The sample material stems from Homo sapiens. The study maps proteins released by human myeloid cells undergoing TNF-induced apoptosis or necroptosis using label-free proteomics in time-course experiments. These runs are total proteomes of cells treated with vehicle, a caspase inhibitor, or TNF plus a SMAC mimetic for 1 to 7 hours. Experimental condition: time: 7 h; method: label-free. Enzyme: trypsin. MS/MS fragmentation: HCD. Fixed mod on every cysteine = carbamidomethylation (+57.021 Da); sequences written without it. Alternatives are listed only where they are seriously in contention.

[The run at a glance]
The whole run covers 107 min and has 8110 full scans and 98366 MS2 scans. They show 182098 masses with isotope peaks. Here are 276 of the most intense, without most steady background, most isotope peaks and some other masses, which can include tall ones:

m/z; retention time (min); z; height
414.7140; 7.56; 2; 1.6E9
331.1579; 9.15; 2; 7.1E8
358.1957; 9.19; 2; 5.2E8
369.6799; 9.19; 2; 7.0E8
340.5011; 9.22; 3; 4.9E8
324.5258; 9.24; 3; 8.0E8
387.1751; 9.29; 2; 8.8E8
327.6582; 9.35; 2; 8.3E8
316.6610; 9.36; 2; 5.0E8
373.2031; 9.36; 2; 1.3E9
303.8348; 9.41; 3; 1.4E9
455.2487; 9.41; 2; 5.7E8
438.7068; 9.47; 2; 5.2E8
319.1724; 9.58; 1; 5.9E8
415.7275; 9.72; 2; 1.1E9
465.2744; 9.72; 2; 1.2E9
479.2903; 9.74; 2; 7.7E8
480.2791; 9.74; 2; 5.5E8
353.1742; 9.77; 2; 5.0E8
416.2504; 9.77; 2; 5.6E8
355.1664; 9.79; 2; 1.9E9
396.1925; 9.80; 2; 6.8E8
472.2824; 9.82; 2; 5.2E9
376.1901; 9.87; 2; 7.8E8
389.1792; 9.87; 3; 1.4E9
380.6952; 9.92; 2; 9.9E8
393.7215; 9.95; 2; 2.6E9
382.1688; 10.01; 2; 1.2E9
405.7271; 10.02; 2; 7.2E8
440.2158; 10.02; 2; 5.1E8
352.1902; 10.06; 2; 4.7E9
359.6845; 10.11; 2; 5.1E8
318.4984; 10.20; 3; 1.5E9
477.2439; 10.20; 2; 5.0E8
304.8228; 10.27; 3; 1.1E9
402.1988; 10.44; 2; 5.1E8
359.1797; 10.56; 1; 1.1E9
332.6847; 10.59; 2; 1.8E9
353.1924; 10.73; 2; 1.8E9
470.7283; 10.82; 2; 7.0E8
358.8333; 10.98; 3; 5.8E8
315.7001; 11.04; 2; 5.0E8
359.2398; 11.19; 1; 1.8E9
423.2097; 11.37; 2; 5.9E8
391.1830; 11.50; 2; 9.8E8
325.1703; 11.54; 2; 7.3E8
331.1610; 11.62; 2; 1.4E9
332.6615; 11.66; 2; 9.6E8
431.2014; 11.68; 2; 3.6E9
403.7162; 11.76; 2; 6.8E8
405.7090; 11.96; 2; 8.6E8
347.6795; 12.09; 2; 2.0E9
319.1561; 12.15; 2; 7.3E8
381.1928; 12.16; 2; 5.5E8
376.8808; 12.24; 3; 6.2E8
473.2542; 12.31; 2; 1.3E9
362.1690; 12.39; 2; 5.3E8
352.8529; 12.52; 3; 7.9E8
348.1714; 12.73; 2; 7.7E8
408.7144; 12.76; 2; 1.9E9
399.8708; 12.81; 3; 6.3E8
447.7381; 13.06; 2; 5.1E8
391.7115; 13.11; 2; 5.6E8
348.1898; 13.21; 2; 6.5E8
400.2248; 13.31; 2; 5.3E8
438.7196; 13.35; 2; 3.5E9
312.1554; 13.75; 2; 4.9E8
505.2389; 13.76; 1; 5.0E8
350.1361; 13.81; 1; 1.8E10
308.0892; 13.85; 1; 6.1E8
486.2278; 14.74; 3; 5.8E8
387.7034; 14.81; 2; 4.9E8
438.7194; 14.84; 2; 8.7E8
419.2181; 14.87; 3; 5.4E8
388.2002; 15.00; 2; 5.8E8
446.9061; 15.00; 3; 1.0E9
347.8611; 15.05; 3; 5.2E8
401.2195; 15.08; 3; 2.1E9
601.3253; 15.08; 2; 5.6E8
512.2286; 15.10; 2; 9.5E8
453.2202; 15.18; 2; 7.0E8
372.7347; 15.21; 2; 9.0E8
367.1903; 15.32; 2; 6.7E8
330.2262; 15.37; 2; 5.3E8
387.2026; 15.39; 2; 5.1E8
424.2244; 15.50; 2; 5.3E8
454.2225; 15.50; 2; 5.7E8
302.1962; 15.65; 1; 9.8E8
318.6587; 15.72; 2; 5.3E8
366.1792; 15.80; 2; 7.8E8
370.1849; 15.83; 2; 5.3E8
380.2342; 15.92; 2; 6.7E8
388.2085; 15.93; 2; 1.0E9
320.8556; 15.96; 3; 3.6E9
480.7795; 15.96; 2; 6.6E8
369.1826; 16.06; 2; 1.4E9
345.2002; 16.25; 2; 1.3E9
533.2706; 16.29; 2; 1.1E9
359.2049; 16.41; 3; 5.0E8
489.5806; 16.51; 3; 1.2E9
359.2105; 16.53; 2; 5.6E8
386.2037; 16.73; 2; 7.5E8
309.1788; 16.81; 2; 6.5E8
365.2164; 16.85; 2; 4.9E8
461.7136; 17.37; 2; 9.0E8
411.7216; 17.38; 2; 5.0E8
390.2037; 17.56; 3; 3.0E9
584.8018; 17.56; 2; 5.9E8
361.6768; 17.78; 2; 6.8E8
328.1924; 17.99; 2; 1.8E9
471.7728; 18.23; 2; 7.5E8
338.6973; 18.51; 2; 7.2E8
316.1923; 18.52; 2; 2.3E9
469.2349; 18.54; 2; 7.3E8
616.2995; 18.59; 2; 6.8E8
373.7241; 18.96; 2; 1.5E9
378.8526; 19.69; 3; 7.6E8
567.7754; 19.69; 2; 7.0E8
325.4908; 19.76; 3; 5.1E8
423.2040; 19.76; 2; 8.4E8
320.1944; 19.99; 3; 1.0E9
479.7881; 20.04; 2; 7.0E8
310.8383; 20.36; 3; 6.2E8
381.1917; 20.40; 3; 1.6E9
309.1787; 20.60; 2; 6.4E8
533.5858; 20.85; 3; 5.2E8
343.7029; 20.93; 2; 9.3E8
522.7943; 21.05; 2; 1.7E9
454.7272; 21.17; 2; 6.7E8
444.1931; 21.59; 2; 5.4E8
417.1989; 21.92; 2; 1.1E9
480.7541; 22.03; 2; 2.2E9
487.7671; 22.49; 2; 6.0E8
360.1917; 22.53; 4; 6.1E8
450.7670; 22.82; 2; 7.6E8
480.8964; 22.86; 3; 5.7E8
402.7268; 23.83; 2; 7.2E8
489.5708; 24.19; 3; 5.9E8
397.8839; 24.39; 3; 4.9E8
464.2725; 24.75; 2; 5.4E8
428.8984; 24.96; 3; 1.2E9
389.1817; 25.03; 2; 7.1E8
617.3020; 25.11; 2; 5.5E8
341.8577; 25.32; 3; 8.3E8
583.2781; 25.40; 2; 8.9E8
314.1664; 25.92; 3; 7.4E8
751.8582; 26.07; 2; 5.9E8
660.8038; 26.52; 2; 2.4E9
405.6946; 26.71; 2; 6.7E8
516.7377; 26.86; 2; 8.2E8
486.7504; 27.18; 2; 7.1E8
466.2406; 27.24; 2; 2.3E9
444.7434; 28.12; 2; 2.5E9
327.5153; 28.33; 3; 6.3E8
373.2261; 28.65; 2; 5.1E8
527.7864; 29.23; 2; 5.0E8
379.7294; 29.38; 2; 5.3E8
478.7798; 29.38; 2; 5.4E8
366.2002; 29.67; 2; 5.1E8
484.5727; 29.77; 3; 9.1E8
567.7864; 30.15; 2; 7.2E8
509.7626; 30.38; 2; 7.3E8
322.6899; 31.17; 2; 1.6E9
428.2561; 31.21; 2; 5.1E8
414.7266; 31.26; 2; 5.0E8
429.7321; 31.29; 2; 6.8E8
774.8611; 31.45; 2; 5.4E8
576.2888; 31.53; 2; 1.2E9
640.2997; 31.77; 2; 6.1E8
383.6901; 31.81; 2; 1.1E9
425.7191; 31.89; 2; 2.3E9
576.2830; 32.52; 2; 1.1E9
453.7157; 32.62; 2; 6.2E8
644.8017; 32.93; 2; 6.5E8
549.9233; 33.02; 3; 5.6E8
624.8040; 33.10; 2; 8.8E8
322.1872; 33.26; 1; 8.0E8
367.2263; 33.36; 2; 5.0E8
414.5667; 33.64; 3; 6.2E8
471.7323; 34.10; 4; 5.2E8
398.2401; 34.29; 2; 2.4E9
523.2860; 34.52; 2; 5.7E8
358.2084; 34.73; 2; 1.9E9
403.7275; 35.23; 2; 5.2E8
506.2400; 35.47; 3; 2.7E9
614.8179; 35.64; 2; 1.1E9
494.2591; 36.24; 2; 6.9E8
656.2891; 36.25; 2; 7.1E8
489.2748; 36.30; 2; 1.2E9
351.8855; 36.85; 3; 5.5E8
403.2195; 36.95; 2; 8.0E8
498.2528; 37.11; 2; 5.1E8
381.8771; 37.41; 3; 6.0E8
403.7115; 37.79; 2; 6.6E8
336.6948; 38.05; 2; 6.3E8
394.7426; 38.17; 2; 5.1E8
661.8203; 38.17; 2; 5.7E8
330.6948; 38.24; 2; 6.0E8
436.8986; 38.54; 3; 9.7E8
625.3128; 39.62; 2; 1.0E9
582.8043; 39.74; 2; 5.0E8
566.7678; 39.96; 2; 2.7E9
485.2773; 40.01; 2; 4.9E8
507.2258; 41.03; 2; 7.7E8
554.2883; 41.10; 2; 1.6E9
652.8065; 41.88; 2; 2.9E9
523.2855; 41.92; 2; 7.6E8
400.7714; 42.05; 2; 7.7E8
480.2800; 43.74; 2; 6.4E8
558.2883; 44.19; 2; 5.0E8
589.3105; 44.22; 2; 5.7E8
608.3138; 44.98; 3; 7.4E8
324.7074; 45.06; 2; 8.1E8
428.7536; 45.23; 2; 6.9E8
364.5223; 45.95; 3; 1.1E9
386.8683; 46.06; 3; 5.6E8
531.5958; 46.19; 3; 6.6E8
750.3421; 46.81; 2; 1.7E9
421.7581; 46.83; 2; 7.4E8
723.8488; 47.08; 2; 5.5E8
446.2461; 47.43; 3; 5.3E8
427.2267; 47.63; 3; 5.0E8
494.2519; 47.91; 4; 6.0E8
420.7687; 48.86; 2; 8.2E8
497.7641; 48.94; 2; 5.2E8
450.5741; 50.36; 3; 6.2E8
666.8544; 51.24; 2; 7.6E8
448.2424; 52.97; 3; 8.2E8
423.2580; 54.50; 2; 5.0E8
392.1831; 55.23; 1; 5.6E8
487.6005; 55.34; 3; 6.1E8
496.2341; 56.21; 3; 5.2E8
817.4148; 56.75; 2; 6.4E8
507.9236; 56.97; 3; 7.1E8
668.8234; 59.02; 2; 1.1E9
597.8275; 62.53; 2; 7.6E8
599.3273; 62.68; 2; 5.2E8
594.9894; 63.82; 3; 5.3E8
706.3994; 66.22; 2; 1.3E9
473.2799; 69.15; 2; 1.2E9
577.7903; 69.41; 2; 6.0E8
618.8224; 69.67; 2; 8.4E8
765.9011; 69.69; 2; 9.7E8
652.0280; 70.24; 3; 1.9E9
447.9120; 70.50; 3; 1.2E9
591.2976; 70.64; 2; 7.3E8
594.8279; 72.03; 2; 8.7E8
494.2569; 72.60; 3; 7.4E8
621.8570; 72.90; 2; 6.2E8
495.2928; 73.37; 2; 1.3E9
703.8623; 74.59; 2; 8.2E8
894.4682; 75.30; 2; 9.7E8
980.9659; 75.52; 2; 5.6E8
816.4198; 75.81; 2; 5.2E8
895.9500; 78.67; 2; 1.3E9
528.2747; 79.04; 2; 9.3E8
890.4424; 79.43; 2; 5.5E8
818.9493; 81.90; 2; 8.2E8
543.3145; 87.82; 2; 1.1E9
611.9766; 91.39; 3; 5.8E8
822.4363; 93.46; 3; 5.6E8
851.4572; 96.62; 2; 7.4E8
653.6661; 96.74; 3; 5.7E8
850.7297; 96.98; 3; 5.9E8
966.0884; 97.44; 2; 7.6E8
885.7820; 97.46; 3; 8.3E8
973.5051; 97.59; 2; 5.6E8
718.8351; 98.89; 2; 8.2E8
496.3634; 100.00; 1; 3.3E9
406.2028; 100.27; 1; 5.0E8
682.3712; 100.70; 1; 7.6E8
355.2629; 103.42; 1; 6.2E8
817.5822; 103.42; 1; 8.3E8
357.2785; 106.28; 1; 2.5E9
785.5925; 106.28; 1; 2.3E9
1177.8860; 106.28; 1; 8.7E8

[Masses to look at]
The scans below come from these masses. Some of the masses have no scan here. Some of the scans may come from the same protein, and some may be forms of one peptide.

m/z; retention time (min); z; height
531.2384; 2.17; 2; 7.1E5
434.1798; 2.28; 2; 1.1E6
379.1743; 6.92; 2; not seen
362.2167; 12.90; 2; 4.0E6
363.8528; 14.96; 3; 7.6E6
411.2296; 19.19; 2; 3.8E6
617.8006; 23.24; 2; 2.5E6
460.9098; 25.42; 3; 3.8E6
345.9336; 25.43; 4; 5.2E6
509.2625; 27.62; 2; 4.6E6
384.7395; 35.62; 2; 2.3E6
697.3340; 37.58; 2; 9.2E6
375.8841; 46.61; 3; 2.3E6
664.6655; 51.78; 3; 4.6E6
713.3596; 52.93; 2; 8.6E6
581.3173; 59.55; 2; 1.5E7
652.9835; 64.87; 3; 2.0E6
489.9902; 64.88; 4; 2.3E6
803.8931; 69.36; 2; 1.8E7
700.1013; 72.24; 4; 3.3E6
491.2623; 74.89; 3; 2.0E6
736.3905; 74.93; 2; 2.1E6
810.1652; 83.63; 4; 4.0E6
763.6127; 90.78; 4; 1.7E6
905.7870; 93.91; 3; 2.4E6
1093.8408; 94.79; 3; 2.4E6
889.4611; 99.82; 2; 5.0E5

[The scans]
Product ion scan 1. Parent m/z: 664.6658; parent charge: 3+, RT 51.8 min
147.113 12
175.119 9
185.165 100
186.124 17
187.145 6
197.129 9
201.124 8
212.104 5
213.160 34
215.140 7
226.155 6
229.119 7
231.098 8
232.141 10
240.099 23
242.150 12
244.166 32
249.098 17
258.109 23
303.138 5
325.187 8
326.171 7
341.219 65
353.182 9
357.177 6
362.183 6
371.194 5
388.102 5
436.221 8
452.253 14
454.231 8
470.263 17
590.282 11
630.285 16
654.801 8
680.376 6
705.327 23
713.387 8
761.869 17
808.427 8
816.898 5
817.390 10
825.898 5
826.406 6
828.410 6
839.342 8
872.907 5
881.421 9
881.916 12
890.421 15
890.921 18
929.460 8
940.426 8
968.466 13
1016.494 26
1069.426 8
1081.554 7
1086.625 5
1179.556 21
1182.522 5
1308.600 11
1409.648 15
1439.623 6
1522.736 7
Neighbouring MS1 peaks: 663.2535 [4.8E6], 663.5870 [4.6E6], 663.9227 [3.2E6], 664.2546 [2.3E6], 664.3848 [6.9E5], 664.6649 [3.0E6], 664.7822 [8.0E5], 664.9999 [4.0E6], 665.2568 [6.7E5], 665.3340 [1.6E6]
Ion assignments: 147.113 y1, 244.166 y2, 341.219 y3, 713.387 y6, 828.410 y7, 929.460 y8, 1016.494 y9, 1179.556 y10, 590.282 y10^2, 1308.600 y11, 654.801 y11^2, 1409.648 y12, 705.327 y12^2, 825.898 y14^2, 890.421 y15^2, 213.160 b2, 470.263 b4, 1522.736 b13, 761.869 b13^2, 226.155 y2-H2O, 816.898 y14-H2O^2, 881.421 y15-H2O^2, 452.253 b4-H2O, 817.390 b14-H2O^2, 185.165 a2, 187.145 internal LT-CO, 197.129 internal LT-H2O, 201.124 internal VE-CO, 215.140 internal LT, 229.119 internal VE, 231.098 internal TE, 240.099 internal EQ-H2O, 242.150 internal QL, 258.109 internal EQ, 353.182 internal EQL-H2O, 357.177 internal VEQ, 371.194 internal EQL, 826.406 y14^2 13C, 881.916 y15-H2O^2 13C, 890.921 y15^2 13C
Potential peptides:
1) LVEQLTEYSTDKDEPPK 99%
Protein: Gamma-parvin (PARVG, Q9HBI0)

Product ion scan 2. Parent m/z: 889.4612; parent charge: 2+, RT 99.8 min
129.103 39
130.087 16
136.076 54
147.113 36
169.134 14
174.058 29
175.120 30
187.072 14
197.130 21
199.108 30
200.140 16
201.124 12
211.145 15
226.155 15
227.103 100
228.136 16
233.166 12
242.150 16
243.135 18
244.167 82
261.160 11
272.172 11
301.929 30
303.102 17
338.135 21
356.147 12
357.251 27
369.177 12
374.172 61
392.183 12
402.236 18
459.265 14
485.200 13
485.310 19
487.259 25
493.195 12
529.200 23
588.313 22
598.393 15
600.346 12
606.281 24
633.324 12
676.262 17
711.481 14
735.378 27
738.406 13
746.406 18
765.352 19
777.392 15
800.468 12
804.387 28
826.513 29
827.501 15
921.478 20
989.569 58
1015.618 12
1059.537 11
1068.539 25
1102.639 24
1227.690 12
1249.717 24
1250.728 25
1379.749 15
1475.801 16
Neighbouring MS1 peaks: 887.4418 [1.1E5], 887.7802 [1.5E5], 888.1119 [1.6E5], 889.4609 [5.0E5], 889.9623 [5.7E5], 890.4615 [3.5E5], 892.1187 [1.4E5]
Ion assignments: 147.113 y1, 244.167 y2, 357.251 y3, 485.310 y4, 598.393 y5, 711.481 y6, 826.513 y7, 989.569 y8, 1102.639 y9, 1249.717 y10, 1475.801 y12, 738.406 y12^2, 174.058 b1, 303.102 b2, 529.200 b4, 676.262 b5, 129.103 y1-H2O, 130.087 y1-NH3, 226.155 y2-H2O, 338.135 internal EPE-H2O, 356.147 internal EPE, 374.172 internal PEF, 392.183 internal LYD, 487.259 internal PEFL, 765.352 internal PEFLYD, 136.076 imm(Y), 1250.728 y10 13C
Potential peptides:
1) [Acetyl]-MEPEFLYDLLQLPK 99%
Protein: Gamma-parvin (PARVG, Q9HBI0)

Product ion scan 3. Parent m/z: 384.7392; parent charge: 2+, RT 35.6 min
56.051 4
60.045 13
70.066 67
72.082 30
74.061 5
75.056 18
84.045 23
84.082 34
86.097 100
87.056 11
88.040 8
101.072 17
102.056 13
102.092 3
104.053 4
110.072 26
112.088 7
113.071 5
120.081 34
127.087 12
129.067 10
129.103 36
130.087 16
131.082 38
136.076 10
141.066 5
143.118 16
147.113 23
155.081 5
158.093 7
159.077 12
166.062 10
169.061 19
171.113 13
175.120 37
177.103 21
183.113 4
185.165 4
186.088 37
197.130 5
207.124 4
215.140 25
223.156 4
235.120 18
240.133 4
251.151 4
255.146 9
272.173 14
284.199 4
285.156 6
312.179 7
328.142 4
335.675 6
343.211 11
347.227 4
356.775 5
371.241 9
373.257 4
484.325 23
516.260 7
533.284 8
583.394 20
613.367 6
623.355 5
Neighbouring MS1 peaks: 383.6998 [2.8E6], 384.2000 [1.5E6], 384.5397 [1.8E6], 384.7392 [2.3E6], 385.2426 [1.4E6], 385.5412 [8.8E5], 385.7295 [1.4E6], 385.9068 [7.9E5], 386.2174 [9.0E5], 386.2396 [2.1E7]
Ion assignments: 175.120 y1, 272.173 y2, 371.241 y3, 484.325 y4, 583.394 y5, 186.088 b2, 285.156 b3, 255.146 y2-NH3, 169.061 b2-NH3, 158.093 a2, 70.066 imm(P), 72.082 imm(V), 84.045 imm(Q-NH3), 86.097 imm(L/I), 101.072 imm(Q), 112.088 imm(R-NH3)
Potential peptides:
1) GQVLVPR 98%
Protein: Neurobeachin-like protein 2 (NBEAL2, Q6ZNJ1)

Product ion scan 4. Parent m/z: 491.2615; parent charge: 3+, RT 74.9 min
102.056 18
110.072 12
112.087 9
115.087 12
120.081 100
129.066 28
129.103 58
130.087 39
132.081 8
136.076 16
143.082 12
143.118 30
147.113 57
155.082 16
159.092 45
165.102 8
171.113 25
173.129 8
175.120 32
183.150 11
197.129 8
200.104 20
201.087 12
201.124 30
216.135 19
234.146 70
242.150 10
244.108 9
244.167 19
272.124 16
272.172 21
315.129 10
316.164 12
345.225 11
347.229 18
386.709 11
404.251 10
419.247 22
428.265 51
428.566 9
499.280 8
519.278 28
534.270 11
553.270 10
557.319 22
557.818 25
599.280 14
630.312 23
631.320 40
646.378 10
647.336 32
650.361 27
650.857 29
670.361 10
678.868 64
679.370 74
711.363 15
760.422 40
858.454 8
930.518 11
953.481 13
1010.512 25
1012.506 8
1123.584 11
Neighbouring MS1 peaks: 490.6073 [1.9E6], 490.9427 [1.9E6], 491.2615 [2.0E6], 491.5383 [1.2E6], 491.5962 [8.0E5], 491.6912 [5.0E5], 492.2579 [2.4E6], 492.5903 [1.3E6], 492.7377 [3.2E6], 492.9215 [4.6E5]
Ion assignments: 147.113 y1, 234.146 y2, 404.251 y4, 519.278 y5, 647.336 y6, 760.422 y7, 129.066 b2, 200.104 b3, 599.280 b8, 129.103 y1-H2O, 130.087 y1-NH3, 216.135 y2-H2O, 630.312 y6-NH3, 242.150 internal AGI, 272.124 internal AAE, 315.129 internal QDA, 102.056 imm(E)
Potential peptides:
1) GAAAEAAGILQDAVSK 99%
Protein: Huntingtin-interacting protein 1-related protein (HIP1R, O75146)

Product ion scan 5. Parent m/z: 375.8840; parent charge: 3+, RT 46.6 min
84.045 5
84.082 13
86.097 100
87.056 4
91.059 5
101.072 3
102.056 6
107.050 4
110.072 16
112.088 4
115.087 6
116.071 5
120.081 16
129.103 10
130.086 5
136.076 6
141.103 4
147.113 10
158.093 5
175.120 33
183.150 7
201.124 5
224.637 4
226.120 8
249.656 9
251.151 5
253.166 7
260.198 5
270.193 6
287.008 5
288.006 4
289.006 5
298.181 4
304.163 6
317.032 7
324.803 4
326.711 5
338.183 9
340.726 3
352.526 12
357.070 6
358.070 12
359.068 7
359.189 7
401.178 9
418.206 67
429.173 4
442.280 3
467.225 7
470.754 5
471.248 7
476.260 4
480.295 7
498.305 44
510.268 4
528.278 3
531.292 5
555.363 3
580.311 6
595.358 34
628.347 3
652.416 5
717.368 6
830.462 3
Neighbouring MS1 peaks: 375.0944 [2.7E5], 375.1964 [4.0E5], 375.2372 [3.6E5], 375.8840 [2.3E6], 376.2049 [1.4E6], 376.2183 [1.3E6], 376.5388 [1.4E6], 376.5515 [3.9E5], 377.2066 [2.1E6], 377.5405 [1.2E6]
Ion assignments: 175.120 y1, 304.163 y2, 418.206 y3, 531.292 y4, 628.347 y5, 270.193 b2, 498.305 b4, 249.656 b4^2, 595.358 b5, 298.181 b5^2, 158.093 y1-NH3, 401.178 y3-NH3, 253.166 b2-NH3, 480.295 b4-H2O, 84.045 imm(E-H2O), 86.097 imm(L/I), 87.056 imm(N), 102.056 imm(E), 112.088 imm(R-NH3)
Potential peptides:
1) LRIDPINER 99%
Protein: Ataxin-3 (ATXN3, P54252)

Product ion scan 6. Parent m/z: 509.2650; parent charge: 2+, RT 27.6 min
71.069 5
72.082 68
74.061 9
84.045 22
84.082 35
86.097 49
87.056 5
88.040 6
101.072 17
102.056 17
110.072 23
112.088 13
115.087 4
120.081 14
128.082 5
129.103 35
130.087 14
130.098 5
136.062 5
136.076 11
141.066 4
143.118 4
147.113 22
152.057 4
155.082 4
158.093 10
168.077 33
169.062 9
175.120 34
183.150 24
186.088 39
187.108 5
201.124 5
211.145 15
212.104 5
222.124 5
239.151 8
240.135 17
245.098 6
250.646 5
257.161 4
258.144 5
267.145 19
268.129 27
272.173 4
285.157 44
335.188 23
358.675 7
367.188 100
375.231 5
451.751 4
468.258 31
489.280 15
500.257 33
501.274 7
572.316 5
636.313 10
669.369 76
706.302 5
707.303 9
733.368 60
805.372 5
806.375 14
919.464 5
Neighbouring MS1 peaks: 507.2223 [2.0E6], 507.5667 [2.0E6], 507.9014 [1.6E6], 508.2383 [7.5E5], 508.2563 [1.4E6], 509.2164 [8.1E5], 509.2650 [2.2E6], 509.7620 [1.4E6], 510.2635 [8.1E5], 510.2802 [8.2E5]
Ion assignments: 175.120 y1, 489.280 y4, 636.313 y5, 733.368 y6, 367.188 y6^2, 186.088 b2, 285.157 b3, 572.316 y5-CH4SO, 669.369 y6-CH4SO, 335.188 y6-CH4SO^2, 358.675 y6-NH3^2, 168.077 b2-H2O, 169.062 b2-NH3, 267.145 b3-H2O, 268.129 b3-NH3, 101.072 a1, 158.093 a2, 257.161 a3, 500.257 p-H2O^2, 201.124 internal SL, 245.098 internal PM[Oxidation], 72.082 imm(V), 84.045 imm(Q-NH3), 86.097 imm(L/I), 87.056 imm(N), 112.088 imm(R-NH3)
Potential peptides:
1) QGVPM[Oxidation]NSLR 90%
Protein: Small ubiquitin-related modifier 1 (SUMO1, P63165)

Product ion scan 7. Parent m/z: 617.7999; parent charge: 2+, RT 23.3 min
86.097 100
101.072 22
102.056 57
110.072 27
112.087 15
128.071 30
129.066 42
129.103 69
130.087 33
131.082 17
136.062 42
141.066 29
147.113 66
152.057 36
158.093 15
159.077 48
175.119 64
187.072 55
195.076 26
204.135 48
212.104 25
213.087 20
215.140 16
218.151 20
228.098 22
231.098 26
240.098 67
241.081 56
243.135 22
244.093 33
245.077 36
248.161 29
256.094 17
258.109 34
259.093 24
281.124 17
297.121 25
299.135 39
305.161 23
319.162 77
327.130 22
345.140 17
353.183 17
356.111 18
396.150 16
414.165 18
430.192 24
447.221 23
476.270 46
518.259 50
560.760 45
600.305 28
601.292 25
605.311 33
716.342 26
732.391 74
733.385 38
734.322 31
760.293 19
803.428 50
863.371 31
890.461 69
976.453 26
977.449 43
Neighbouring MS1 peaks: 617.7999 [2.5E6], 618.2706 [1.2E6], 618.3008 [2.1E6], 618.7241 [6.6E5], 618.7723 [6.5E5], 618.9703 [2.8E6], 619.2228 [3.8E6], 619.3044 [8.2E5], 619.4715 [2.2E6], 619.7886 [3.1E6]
Ion assignments: -
Potential peptides: no confident match

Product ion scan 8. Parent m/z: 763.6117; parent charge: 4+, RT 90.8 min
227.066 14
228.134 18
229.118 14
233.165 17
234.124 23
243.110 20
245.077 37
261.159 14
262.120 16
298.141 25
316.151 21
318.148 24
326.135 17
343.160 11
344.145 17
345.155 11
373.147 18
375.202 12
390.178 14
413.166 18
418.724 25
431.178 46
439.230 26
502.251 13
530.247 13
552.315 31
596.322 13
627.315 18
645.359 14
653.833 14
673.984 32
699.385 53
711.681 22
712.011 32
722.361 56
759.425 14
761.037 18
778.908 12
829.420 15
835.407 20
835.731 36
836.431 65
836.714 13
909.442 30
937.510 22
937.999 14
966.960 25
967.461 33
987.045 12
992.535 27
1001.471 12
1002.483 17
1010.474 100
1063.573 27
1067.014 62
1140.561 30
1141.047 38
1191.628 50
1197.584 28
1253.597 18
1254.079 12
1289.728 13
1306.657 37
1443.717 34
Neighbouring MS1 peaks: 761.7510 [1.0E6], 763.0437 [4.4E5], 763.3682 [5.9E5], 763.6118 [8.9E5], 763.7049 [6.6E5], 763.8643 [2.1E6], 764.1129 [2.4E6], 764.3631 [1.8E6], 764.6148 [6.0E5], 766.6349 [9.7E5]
Ion assignments: 439.230 y3, 552.315 y4, 699.385 y5, 418.724 y6^2, 992.535 y8, 1063.573 y9, 1191.628 y11, 596.322 y11^2, 1306.657 y12, 653.833 y12^2, 1443.717 y13, 722.361 y13^2, 778.908 y14^2, 829.420 y15^2, 909.442 y16^2, 966.960 y17^2, 1010.474 y18^2, 673.984 y18^3, 1067.014 y19^2, 711.681 y19^3, 1140.561 y20^2, 1197.584 y21^2, 316.151 b3, 431.178 b4, 530.247 b5, 1001.471 y18-H2O^2, 298.141 b3-H2O, 413.166 b4-H2O, 502.251 a5, 227.066 internal ED-H2O, 228.134 internal VQ, 229.118 internal VE, 233.165 internal FL-CO, 234.124 internal NF-CO, 243.110 internal QN, 245.077 internal ED, 261.159 internal FL, 262.120 internal NF, 326.135 internal VED-H2O, 343.160 internal DVQ, 344.145 internal VED, 375.202 internal NFL, 390.178 internal QNF, 712.011 y19^3 13C, 967.461 y17^2 13C
Potential peptides:
1) SVEDVQNFLSDCTIHDGAAGVHFIYTR 99%
Protein: Heterogeneous nuclear ribonucleoprotein F (HNRNPF, P52597)

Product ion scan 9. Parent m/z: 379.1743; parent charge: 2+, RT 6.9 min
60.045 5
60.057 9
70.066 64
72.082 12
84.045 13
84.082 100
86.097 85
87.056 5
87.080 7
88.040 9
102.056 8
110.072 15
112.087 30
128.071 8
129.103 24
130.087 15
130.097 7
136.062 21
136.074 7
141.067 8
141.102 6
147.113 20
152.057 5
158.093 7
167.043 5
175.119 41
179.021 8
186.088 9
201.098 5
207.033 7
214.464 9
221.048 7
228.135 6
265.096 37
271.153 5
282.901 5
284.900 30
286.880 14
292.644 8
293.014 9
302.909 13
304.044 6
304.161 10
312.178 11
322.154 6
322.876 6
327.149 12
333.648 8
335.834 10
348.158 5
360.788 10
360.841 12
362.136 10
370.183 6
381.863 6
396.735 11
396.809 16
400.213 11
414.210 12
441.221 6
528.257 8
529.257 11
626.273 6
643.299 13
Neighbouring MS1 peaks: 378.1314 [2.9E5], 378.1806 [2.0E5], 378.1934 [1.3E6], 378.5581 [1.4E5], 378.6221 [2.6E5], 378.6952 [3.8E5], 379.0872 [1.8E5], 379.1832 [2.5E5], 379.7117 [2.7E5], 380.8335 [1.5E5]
Ion assignments: -
Potential peptides: unidentified

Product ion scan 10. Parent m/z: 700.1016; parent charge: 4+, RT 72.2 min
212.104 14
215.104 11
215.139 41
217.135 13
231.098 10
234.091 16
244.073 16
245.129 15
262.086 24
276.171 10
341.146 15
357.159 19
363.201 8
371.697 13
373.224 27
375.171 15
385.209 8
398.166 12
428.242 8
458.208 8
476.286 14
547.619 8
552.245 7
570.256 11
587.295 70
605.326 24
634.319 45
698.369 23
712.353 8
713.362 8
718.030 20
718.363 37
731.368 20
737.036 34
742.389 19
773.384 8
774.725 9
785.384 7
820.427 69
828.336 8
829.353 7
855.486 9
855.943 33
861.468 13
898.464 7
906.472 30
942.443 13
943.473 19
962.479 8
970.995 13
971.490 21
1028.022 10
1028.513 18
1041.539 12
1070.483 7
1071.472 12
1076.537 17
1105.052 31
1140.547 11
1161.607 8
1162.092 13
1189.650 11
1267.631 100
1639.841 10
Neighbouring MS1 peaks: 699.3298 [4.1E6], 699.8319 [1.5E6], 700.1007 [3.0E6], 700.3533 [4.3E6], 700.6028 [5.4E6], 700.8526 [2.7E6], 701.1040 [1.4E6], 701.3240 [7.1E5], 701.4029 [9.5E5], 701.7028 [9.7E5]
Ion assignments: 276.171 y2, 363.201 y3, 476.286 y4, 605.326 y5, 742.389 y6, 371.697 y6^2, 428.242 y7^2, 1041.539 y9, 1267.631 y11, 634.319 y11^2, 698.369 y12^2, 1639.841 y14, 820.427 y14^2, 855.943 y15^2, 906.472 y16^2, 970.995 y17^2, 1028.022 y18^2, 1076.537 y19^2, 718.030 y19^3, 1105.052 y20^2, 737.036 y20^3, 1161.607 y21^2, 774.725 y21^3, 215.139 b2, 375.171 b3, 1028.513 b19^2, 962.479 y17-NH3^2, 357.159 b3-H2O, 458.208 b4-H2O, 1070.483 b10-NH3, 1140.547 b11-H2O, 212.104 internal PN, 217.135 internal PF-CO, 231.098 internal ET, 234.091 internal CT-CO, 245.129 internal PF, 262.086 internal CT, 341.146 internal PNE, 373.224 internal PFK, 398.166 internal GPNE, 718.363 y19^3 13C, 971.490 y17^2 13C
Potential peptides:
1) TLCTLGPNETAPFKPEGELHELSTR 99%
Protein: Neurobeachin-like protein 2 (NBEAL2, Q6ZNJ1)

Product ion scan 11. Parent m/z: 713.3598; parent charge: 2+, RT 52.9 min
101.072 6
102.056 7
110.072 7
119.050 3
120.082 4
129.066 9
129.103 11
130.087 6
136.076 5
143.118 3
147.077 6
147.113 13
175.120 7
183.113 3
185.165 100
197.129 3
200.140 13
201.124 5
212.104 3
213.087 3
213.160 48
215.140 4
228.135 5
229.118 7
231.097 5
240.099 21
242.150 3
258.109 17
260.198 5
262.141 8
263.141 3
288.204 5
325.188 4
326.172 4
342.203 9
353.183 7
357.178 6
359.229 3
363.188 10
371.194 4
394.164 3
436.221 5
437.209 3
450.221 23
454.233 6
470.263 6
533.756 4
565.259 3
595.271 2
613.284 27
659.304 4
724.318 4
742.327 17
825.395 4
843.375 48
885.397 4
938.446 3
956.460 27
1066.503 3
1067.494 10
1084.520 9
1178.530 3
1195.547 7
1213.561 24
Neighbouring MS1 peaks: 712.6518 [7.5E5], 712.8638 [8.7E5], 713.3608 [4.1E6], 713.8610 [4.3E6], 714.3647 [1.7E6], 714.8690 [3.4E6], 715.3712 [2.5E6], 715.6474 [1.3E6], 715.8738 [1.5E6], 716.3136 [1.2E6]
Compared with scan 1, the neutral mass is about 566.27 Da lighter. The peaks in common include scan 1's b2, b4 and y1. Moved by the same mass: that scan's y7 to 262.141 (y2 here), y8 to 363.188 (y3 here), y9 to 450.221 (y4 here), y10 to 613.284 (y5 here), y11 to 742.327 (y6 here).
Ion assignments: 147.113 y1, 262.141 y2, 363.188 y3, 450.221 y4, 613.284 y5, 742.327 y6, 843.375 y7, 956.460 y8, 1084.520 y9, 1213.561 y10, 213.160 b2, 342.203 b3, 470.263 b4, 129.103 y1-H2O, 130.087 y1-NH3, 595.271 y5-H2O, 724.318 y6-H2O, 938.446 y8-H2O, 1066.503 y9-H2O, 1067.494 y9-NH3, 533.756 y9-H2O^2, 1195.547 y10-H2O, 185.165 a2, 197.129 internal LT-H2O, 201.124 internal VE-CO, 213.087 internal TE-H2O, 215.140 internal LT, 229.118 internal VE, 231.097 internal TE, 240.099 internal EQ-H2O, 242.150 internal QL, 258.109 internal EQ, 353.183 internal EQL-H2O, 357.178 internal VEQ, 371.194 internal EQL, 394.164 internal TEY, 101.072 imm(Q), 102.056 imm(E), 136.076 imm(Y)
Potential peptides:
1) LVEQLTEYSTDK 99%
Protein: Gamma-parvin (PARVG, Q9HBI0)

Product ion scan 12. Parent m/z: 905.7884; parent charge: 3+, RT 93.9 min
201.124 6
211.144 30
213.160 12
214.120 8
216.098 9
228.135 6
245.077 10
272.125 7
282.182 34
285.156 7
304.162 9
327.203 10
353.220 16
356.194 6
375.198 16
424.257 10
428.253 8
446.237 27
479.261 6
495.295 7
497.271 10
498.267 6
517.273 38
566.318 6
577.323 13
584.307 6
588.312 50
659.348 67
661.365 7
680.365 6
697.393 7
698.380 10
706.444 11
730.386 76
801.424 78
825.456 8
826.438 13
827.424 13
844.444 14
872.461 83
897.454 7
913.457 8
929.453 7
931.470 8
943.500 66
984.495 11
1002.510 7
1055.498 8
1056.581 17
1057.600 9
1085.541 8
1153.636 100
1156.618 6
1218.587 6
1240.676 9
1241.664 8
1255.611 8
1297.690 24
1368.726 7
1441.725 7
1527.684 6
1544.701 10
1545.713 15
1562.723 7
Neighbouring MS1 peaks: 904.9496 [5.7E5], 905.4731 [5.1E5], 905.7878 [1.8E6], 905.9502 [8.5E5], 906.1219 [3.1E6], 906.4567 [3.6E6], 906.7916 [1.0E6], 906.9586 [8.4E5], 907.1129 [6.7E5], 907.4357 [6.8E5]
Ion assignments: 304.162 y2, 375.198 y3, 446.237 y4, 517.273 y5, 588.312 y6, 659.348 y7, 730.386 y8, 801.424 y9, 872.461 y10, 943.500 y11, 1056.581 y12, 1153.636 y13, 577.323 y13^2, 1240.676 y14, 1297.690 y15, 1368.726 y16, 213.160 b2, 327.203 b3, 428.253 b4, 844.444 b8, 931.470 b9, 1002.510 b10, 1218.587 b12, 1562.723 b16, 497.271 b5-H2O, 584.307 b6-H2O, 697.393 b7-H2O, 698.380 b7-NH3, 826.438 b8-H2O, 827.424 b8-NH3, 913.457 b9-H2O, 984.495 b10-H2O, 1085.541 b11-H2O, 1544.701 b16-H2O, 201.124 internal SL, 211.144 internal PL, 214.120 internal AAA, 216.098 internal NT, 228.135 internal LN, 245.077 internal DE, 272.125 internal AAE, 282.182 internal PLA, 285.156 internal AAAA, 353.220 internal PLAA, 424.257 internal PLAAA, 495.295 internal PLAAAA, 1545.713 b16-H2O 13C
Potential peptides:
1) VLNTSSLESATDEAGSPLAAAAAAAAAER 99%
Protein: Neurobeachin-like protein 2 (NBEAL2, Q6ZNJ1)

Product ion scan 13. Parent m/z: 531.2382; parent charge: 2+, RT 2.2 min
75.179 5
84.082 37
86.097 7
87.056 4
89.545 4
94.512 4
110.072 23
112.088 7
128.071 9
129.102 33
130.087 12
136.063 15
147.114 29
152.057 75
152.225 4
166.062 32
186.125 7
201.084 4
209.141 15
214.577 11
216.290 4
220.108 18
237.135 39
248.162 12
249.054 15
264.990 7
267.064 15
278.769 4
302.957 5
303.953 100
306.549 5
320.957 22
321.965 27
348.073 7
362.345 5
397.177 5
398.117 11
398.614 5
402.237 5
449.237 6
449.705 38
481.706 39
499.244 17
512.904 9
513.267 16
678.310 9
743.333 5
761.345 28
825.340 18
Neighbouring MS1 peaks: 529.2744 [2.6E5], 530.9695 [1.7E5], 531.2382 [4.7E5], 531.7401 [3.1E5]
Ion assignments: 147.114 y1, 248.162 y2, 449.237 y4, 678.310 y6, 825.340 y7, 481.706 y8^2, 237.135 b2, 129.102 y1-H2O, 130.087 y1-NH3, 761.345 y7-CH4SO, 449.705 y8-CH4SO^2, 209.141 a2, 499.244 p-CH4SO^2, 84.082 imm(K-NH3), 87.056 imm(N), 110.072 imm(H)
Potential peptides:
1) VHM[Oxidation]NDNSTK 99%
Protein: Amyloid beta A4 precursor protein-binding family B member 1-interacting protein (APBB1IP, Q7Z5R6)

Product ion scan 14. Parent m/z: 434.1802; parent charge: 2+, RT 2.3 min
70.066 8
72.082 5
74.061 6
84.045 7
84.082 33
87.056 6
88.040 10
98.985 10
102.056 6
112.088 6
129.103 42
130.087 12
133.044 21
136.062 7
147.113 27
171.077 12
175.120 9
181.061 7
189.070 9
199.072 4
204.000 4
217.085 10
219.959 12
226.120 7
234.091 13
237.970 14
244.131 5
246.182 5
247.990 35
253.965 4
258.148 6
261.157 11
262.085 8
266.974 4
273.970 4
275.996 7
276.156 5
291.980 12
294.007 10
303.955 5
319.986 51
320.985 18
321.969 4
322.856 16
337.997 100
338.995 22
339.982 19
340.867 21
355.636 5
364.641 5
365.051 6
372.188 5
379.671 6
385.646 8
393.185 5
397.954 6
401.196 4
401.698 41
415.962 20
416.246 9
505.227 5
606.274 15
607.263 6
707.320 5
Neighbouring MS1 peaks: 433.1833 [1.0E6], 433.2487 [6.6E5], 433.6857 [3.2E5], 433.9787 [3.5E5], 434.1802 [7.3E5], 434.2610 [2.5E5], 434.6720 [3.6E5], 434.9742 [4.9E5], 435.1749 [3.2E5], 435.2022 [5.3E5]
Ion assignments: 147.113 y1, 261.157 y2, 505.227 y4, 606.274 y5, 707.320 y6, 262.085 b2, 129.103 y1-H2O, 130.087 y1-NH3, 244.131 y2-NH3, 372.188 y3-H2O, 133.044 a1, 234.091 a2, 74.061 imm(T), 84.045 imm(E-H2O), 84.082 imm(K-NH3), 87.056 imm(N), 88.040 imm(D), 102.056 imm(E)
Potential peptides:
1) CTTDENK 99%
Protein: H/ACA ribonucleoprotein complex subunit 1 (GAR1, Q9NY12)

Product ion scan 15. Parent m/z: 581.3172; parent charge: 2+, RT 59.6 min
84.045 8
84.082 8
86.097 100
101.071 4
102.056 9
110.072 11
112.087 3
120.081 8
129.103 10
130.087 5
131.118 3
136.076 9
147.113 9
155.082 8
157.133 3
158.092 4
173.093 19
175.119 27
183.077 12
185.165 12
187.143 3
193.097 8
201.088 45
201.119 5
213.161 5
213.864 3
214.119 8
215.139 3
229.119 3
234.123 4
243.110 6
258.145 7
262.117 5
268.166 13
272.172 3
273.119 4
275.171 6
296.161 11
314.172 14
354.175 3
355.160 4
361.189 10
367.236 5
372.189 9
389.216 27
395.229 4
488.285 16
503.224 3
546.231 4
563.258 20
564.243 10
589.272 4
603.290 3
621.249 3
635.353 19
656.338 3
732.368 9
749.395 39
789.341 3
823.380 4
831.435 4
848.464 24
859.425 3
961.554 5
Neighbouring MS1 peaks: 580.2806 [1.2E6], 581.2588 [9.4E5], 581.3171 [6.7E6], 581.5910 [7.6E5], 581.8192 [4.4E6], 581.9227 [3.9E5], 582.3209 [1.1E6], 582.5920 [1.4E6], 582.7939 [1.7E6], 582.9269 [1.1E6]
Ion assignments: 147.113 y1, 275.171 y2, 389.216 y3, 488.285 y4, 635.353 y5, 749.395 y6, 848.464 y7, 961.554 y8, 201.088 b2, 314.172 b3, 129.103 y1-H2O, 130.087 y1-NH3, 258.145 y2-NH3, 372.189 y3-NH3, 732.368 y6-NH3, 831.435 y7-NH3, 183.077 b2-H2O, 296.161 b3-H2O, 395.229 b4-H2O, 656.338 b6-H2O, 102.056 a1, 173.093 a2, 185.165 internal IV-CO, 213.161 internal IV, 214.119 internal VN, 234.123 internal NF-CO, 243.110 internal NQ, 262.117 internal NF, 361.189 internal VNF, 84.045 imm(E-H2O), 84.082 imm(K-NH3), 86.097 imm(L/I), 101.071 imm(Q), 120.081 imm(F)
Potential peptides:
1) EAIVNFVNQK 99%
Protein: Gamma-parvin (PARVG, Q9HBI0)

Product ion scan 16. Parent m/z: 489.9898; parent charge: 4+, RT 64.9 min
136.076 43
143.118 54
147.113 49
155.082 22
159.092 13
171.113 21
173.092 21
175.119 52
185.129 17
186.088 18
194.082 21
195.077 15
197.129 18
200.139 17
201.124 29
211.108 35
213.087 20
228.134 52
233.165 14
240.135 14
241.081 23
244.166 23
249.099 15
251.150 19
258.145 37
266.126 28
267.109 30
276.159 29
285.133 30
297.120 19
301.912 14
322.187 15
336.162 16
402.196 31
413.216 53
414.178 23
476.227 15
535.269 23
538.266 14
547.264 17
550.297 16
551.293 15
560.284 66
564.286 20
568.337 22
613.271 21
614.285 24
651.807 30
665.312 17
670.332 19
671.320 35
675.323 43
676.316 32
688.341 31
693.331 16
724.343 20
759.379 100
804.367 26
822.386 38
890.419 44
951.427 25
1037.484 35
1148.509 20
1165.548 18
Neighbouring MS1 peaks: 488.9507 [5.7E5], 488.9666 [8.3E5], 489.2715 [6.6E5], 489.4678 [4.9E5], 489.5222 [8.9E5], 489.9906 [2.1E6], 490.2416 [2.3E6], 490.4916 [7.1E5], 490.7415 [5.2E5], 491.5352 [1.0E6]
Ion assignments: 147.113 y1, 276.159 y2, 413.216 y3, 560.284 y4, 688.341 y5, 759.379 y6, 890.419 y7, 1037.484 y8, 1165.548 y9, 651.807 y10^2, 228.134 b2, 258.145 y2-H2O, 670.332 y5-H2O, 671.320 y5-NH3, 336.162 y5-NH3^2, 1148.509 y9-NH3, 211.108 b2-NH3, 200.139 a2, 414.178 internal FHE
Potential peptides:
1) VQEANIHQFMAQFHEK 99%
Protein: Ubiquitin conjugation factor E4 A (UBE4A, Q14139)

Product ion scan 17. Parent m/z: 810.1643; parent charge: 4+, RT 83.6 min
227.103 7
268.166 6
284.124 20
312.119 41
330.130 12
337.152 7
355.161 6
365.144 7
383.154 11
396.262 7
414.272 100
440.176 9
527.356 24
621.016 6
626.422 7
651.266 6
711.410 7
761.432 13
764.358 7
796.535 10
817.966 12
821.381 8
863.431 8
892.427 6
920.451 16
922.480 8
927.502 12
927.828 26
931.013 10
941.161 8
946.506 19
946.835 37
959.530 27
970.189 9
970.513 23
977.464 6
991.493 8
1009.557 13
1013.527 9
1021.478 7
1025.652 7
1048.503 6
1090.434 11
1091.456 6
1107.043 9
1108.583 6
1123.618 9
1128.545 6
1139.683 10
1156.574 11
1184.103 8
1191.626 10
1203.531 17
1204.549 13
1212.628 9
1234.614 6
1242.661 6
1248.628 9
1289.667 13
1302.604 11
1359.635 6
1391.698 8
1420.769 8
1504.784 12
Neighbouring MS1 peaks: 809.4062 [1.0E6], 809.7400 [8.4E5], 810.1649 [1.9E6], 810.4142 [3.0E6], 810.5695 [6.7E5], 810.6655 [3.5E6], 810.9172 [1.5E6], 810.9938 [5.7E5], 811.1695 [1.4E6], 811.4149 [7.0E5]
Ion assignments: 414.272 y4, 527.356 y5, 626.422 y6, 796.535 y8, 1025.652 y10, 1139.683 y11, 1420.769 y14, 761.432 y15^2, 817.966 y16^2, 931.013 y18^2, 621.016 y18^3, 959.530 y19^2, 1191.626 y23^2, 927.502 y27^3, 946.506 y28^3, 970.189 y29^3, 330.130 b3, 396.262 y4-H2O, 1504.784 y15-NH3, 312.119 b3-H2O, 383.154 b4-H2O, 440.176 b5-H2O, 1090.434 b11-H2O, 1203.531 b12-H2O, 1302.604 b13-H2O, 1359.635 b14-H2O, 227.103 internal PE, 268.166 internal PLG, 284.124 internal GPE, 355.161 internal EAGP, 927.828 y27^3 13C, 946.835 y28^3 13C
Potential peptides:
1) EAEAGPAETHDLVGPELTSGHNTQGLVLPLGK 90%
Protein: Neurobeachin-like protein 2 (NBEAL2, Q6ZNJ1)

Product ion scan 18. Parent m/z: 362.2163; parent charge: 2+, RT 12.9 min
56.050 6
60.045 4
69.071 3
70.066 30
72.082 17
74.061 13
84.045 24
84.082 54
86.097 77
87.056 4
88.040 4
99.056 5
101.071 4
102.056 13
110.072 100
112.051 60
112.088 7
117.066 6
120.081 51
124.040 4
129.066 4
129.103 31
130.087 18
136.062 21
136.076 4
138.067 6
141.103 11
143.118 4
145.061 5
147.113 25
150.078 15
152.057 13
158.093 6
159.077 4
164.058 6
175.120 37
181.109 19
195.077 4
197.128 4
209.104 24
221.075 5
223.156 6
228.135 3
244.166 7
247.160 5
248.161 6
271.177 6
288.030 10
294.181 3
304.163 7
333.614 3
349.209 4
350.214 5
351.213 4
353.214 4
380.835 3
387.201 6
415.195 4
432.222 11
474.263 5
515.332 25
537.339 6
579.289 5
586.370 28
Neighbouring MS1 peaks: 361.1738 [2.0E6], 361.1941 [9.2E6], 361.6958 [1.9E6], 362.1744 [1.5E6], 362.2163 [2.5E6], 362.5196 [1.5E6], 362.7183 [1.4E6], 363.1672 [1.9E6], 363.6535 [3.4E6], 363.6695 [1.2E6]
Ion assignments: 175.120 y1, 515.332 y5, 586.370 y6, 209.104 b2, 158.093 y1-NH3, 271.177 y2-NH3, 181.109 a2, 353.214 p-H2O^2, 228.135 internal GAV, 72.082 imm(V), 86.097 imm(L/I), 110.072 imm(H), 112.088 imm(R-NH3)
Potential peptides:
1) HAGAVIR 85%
2) other 15%
Protein: Neurobeachin-like protein 2 (NBEAL2, Q6ZNJ1)

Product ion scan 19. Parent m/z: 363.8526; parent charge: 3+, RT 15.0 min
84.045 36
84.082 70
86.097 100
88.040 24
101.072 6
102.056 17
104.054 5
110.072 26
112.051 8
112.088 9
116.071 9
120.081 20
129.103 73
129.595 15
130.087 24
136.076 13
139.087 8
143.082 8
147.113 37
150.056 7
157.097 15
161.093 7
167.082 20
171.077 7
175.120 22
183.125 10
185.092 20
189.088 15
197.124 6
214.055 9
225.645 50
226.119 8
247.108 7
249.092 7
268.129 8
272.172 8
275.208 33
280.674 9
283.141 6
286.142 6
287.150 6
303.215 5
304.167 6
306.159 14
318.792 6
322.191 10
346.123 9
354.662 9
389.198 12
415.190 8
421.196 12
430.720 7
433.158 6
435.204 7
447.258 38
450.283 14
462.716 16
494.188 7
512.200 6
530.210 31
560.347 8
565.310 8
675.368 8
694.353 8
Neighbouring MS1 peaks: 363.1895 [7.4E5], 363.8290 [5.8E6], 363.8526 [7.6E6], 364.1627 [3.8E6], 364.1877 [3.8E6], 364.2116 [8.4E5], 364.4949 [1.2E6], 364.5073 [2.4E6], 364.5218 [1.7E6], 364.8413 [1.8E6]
Ion assignments: 147.113 y1, 275.208 y2, 447.258 y4, 560.347 y5, 280.674 y5^2, 675.368 y6, 185.092 b2, 286.142 b3, 530.210 b5, 129.103 y1-H2O, 130.087 y1-NH3, 129.595 y2-NH3^2, 167.082 b2-H2O, 268.129 b3-H2O, 512.200 b5-H2O, 157.097 a2, 346.123 internal TED, 433.158 internal STED, 84.045 imm(E-H2O), 84.082 imm(K-NH3), 86.097 imm(L/I), 88.040 imm(D), 102.056 imm(E)
Potential peptides:
1) PSTEDLGDKK 99%
Protein: Small ubiquitin-related modifier 1 (SUMO1, P63165)

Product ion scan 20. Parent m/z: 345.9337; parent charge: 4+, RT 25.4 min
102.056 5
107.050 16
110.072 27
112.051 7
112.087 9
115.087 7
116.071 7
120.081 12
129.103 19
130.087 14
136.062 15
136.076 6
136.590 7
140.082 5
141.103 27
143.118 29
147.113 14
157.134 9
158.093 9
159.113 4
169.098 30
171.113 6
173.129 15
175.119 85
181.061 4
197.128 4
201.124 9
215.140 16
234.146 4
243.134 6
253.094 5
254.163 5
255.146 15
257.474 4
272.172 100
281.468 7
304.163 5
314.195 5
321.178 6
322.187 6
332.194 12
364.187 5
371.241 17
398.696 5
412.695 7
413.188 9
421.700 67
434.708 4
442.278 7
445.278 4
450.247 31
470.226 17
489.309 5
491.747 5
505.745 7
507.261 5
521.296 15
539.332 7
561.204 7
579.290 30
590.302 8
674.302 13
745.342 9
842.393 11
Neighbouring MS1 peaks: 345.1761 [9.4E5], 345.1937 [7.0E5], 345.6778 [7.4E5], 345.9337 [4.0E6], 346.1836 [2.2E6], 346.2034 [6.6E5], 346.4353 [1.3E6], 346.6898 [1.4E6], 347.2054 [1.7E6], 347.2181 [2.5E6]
Ion assignments: 175.119 y1, 272.172 y2, 136.590 y2^2, 371.241 y3, 442.278 y4, 539.332 y5, 169.098 b2, 590.302 b6, 364.187 b7^2, 842.393 b8, 421.700 b8^2, 281.468 b8^3, 470.226 b9^2, 505.745 b10^2, 158.093 y1-NH3, 254.163 y2-H2O, 255.146 y2-NH3, 412.695 b8-H2O^2, 413.188 b8-NH3^2, 141.103 a2, 143.118 internal LG-CO, 171.113 internal LG, 197.128 internal VP, 253.094 internal HD, 110.072 imm(H), 112.087 imm(R-NH3)
Potential peptides:
1) PALGNHHDPAVPR 99%
Protein: Amyloid beta A4 precursor protein-binding family B member 1-interacting protein (APBB1IP, Q7Z5R6)

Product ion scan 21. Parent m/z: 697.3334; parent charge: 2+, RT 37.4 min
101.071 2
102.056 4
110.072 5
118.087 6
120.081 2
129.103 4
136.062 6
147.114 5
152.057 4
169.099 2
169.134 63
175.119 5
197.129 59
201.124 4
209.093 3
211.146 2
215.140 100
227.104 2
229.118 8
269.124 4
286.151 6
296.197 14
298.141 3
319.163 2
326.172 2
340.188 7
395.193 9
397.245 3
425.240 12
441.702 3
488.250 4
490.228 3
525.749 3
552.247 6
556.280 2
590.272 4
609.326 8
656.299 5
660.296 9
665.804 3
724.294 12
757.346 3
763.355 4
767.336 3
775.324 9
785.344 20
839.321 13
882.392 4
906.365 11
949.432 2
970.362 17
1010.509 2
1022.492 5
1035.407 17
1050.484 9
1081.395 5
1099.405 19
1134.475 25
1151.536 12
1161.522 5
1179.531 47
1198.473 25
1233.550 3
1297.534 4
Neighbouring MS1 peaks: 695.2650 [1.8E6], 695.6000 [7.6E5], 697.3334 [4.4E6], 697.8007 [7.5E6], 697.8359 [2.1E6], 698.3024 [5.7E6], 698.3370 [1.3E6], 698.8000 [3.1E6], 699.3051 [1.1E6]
Ion assignments: 118.087 y1, 215.140 y2, 609.326 y6, 286.151 b2, 656.299 b6, 785.344 b7, 882.392 b8, 441.702 b8^2, 490.228 b9^2, 1050.484 b10, 525.749 b10^2, 1179.531 b11, 590.272 b11^2, 197.129 y2-H2O, 326.172 y3-H2O, 269.124 b2-NH3, 767.336 b7-H2O, 1161.522 b11-H2O, 102.056 a1, 757.346 a7, 1022.492 a10, 1151.536 a11, 298.141 internal PAE, 395.193 internal EPPA
Potential peptides:
1) ERPGSEEPPAEPV 99%
Protein: Aminopeptidase B (RNPEP, Q9H4A4)

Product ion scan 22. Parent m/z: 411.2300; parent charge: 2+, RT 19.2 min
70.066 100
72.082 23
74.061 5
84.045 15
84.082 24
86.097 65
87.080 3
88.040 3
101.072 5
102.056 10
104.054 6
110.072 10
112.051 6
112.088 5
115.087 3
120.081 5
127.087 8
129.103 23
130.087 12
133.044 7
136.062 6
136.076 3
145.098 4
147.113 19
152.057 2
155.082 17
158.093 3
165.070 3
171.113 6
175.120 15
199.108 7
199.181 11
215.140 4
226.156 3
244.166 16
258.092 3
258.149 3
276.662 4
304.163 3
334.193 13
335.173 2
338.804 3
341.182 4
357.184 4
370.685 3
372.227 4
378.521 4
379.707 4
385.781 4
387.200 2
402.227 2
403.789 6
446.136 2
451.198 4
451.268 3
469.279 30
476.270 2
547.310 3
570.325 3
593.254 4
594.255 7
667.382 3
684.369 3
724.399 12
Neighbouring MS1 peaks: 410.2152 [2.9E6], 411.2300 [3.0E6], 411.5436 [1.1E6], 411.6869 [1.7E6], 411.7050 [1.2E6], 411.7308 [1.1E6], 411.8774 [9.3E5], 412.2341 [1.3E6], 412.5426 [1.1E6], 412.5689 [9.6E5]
Ion assignments: 147.113 y1, 372.227 y4, 469.279 y5, 570.325 y6, 667.382 y7, 334.193 y7^2, 724.399 y8, 155.082 b2, 129.103 y1-H2O, 130.087 y1-NH3, 258.149 y3-NH3, 276.662 y6-H2O^2, 335.173 b4-H2O, 127.087 a2, 402.227 p-H2O^2, 70.066 imm(P), 74.061 imm(T), 84.082 imm(K-NH3)
Potential peptides:
1) PGPTPPGAK 99%
Protein: Epsin-1 (EPN1, Q9Y6I3)

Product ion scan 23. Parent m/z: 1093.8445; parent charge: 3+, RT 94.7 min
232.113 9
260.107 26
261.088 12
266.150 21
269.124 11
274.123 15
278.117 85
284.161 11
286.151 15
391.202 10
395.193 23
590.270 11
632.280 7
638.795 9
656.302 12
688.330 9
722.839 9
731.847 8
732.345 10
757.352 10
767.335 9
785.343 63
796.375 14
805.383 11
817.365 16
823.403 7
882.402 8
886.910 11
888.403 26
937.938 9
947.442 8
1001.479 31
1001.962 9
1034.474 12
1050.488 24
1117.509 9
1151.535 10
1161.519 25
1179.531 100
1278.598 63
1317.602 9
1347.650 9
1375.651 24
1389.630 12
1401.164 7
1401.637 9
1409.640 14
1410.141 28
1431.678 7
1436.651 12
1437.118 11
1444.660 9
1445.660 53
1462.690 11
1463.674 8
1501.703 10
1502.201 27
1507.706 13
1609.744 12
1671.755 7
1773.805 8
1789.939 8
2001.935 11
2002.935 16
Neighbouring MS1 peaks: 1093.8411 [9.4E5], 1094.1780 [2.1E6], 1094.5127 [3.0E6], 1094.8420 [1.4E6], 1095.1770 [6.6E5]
Against scan 21, this peptide measures about 1885.86 Da heavier. Shared peaks include that scan's b2, b6, b7, b8, b10, b11 and b11^2.
Ion assignments: 278.117 y2, 391.202 y3, 947.442 y8, 1034.474 y9, 1278.598 y11, 1507.706 y13, 286.151 b2, 656.302 b6, 785.343 b7, 882.402 b8, 1050.488 b10, 1179.531 b11, 590.270 b11^2, 638.795 b12^2, 1375.651 b13, 688.330 b13^2, 1462.690 b14, 731.847 b14^2, 1609.744 b15, 805.383 b15^2, 886.910 b16^2, 2001.935 b18, 1409.640 b25^2, 1501.703 b27^2, 260.107 y2-H2O, 1389.630 y12-NH3, 269.124 b2-NH3, 767.335 b7-H2O, 1161.519 b11-H2O, 1445.660 b14-NH3, 722.839 b14-H2O^2, 796.375 b15-H2O^2, 1436.651 b26-NH3^2, 757.352 a7, 1151.535 a11, 1347.650 a13, 266.150 internal PPA, 274.123 internal LC, 284.161 internal PVS, 395.193 internal EPPA, 632.280 internal PFSHY, 732.345 b14^2 13C, 1410.141 b25^2 13C, 1502.201 b27^2 13C, 2002.935 b18 13C
Potential peptides:
1) ERPGSEEPPAEPVSFYTQPFSHYGQALCV 99%
Protein: Aminopeptidase B (RNPEP, Q9H4A4)

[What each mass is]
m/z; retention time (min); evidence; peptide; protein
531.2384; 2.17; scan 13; VHM[Oxidation]NDNSTK; APBB1IP
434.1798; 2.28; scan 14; CTTDENK; GAR1
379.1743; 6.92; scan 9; not assigned; -
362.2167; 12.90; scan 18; HAGAVIR; NBEAL2
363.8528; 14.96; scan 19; PSTEDLGDKK; SUMO1
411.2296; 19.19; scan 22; PGPTPPGAK; EPN1
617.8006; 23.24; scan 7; not assigned; -
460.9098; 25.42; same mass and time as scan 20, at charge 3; PALGNHHDPAVPR; APBB1IP
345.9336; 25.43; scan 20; PALGNHHDPAVPR; APBB1IP
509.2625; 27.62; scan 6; QGVPM[Oxidation]NSLR; SUMO1
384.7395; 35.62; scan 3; GQVLVPR; NBEAL2
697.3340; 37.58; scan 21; ERPGSEEPPAEPV; RNPEP
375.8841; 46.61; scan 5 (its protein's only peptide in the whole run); LRIDPINER; ATXN3 (rests on one peptide)
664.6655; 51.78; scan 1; LVEQLTEYSTDKDEPPK; PARVG
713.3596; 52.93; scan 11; LVEQLTEYSTDK; PARVG
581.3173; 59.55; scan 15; EAIVNFVNQK; PARVG
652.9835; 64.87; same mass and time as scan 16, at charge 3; VQEANIHQFMAQFHEK; UBE4A
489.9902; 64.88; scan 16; VQEANIHQFMAQFHEK; UBE4A
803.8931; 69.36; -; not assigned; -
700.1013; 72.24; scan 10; TLCTLGPNETAPFKPEGELHELSTR; NBEAL2
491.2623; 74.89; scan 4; GAAAEAAGILQDAVSK; HIP1R
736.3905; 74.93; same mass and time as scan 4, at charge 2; GAAAEAAGILQDAVSK; HIP1R
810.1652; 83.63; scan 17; EAEAGPAETHDLVGPELTSGHNTQGLVLPLGK; NBEAL2
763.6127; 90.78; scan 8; SVEDVQNFLSDCTIHDGAAGVHFIYTR; HNRNPF
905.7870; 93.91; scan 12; VLNTSSLESATDEAGSPLAAAAAAAAAER; NBEAL2
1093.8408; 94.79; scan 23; ERPGSEEPPAEPVSFYTQPFSHYGQALCV; RNPEP
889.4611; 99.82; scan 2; [Acetyl]-MEPEFLYDLLQLPK; PARVG

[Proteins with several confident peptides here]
- Scans 1, 2, 11 and 15: 4 peptides of Gamma-parvin (PARVG, Q9HBI0). These scans cover residues 1-14, 179-195 and 214-223 of its 331 residues.
- Scans 3, 10, 12, 17 and 18: 5 peptides of Neurobeachin-like protein 2 (NBEAL2, Q6ZNJ1). These scans cover residues 100-106, 557-563, 820-844, 908-939 and 1632-1660 of its 2754 residues.
- Scans 6 and 19: 2 peptides of Small ubiquitin-related modifier 1 (SUMO1, P63165). These scans cover residues 8-17 and 55-63 of its 101 residues.
- Scans 13 and 20: 2 peptides of Amyloid beta A4 precursor protein-binding family B member 1-interacting protein (APBB1IP, Q7Z5R6). These scans cover residues 182-190 and 495-507 of its 666 residues.
- Scans 21 and 23: 2 peptides of Aminopeptidase B (RNPEP, Q9H4A4). These scans cover residues 96-124 of its 650 residues.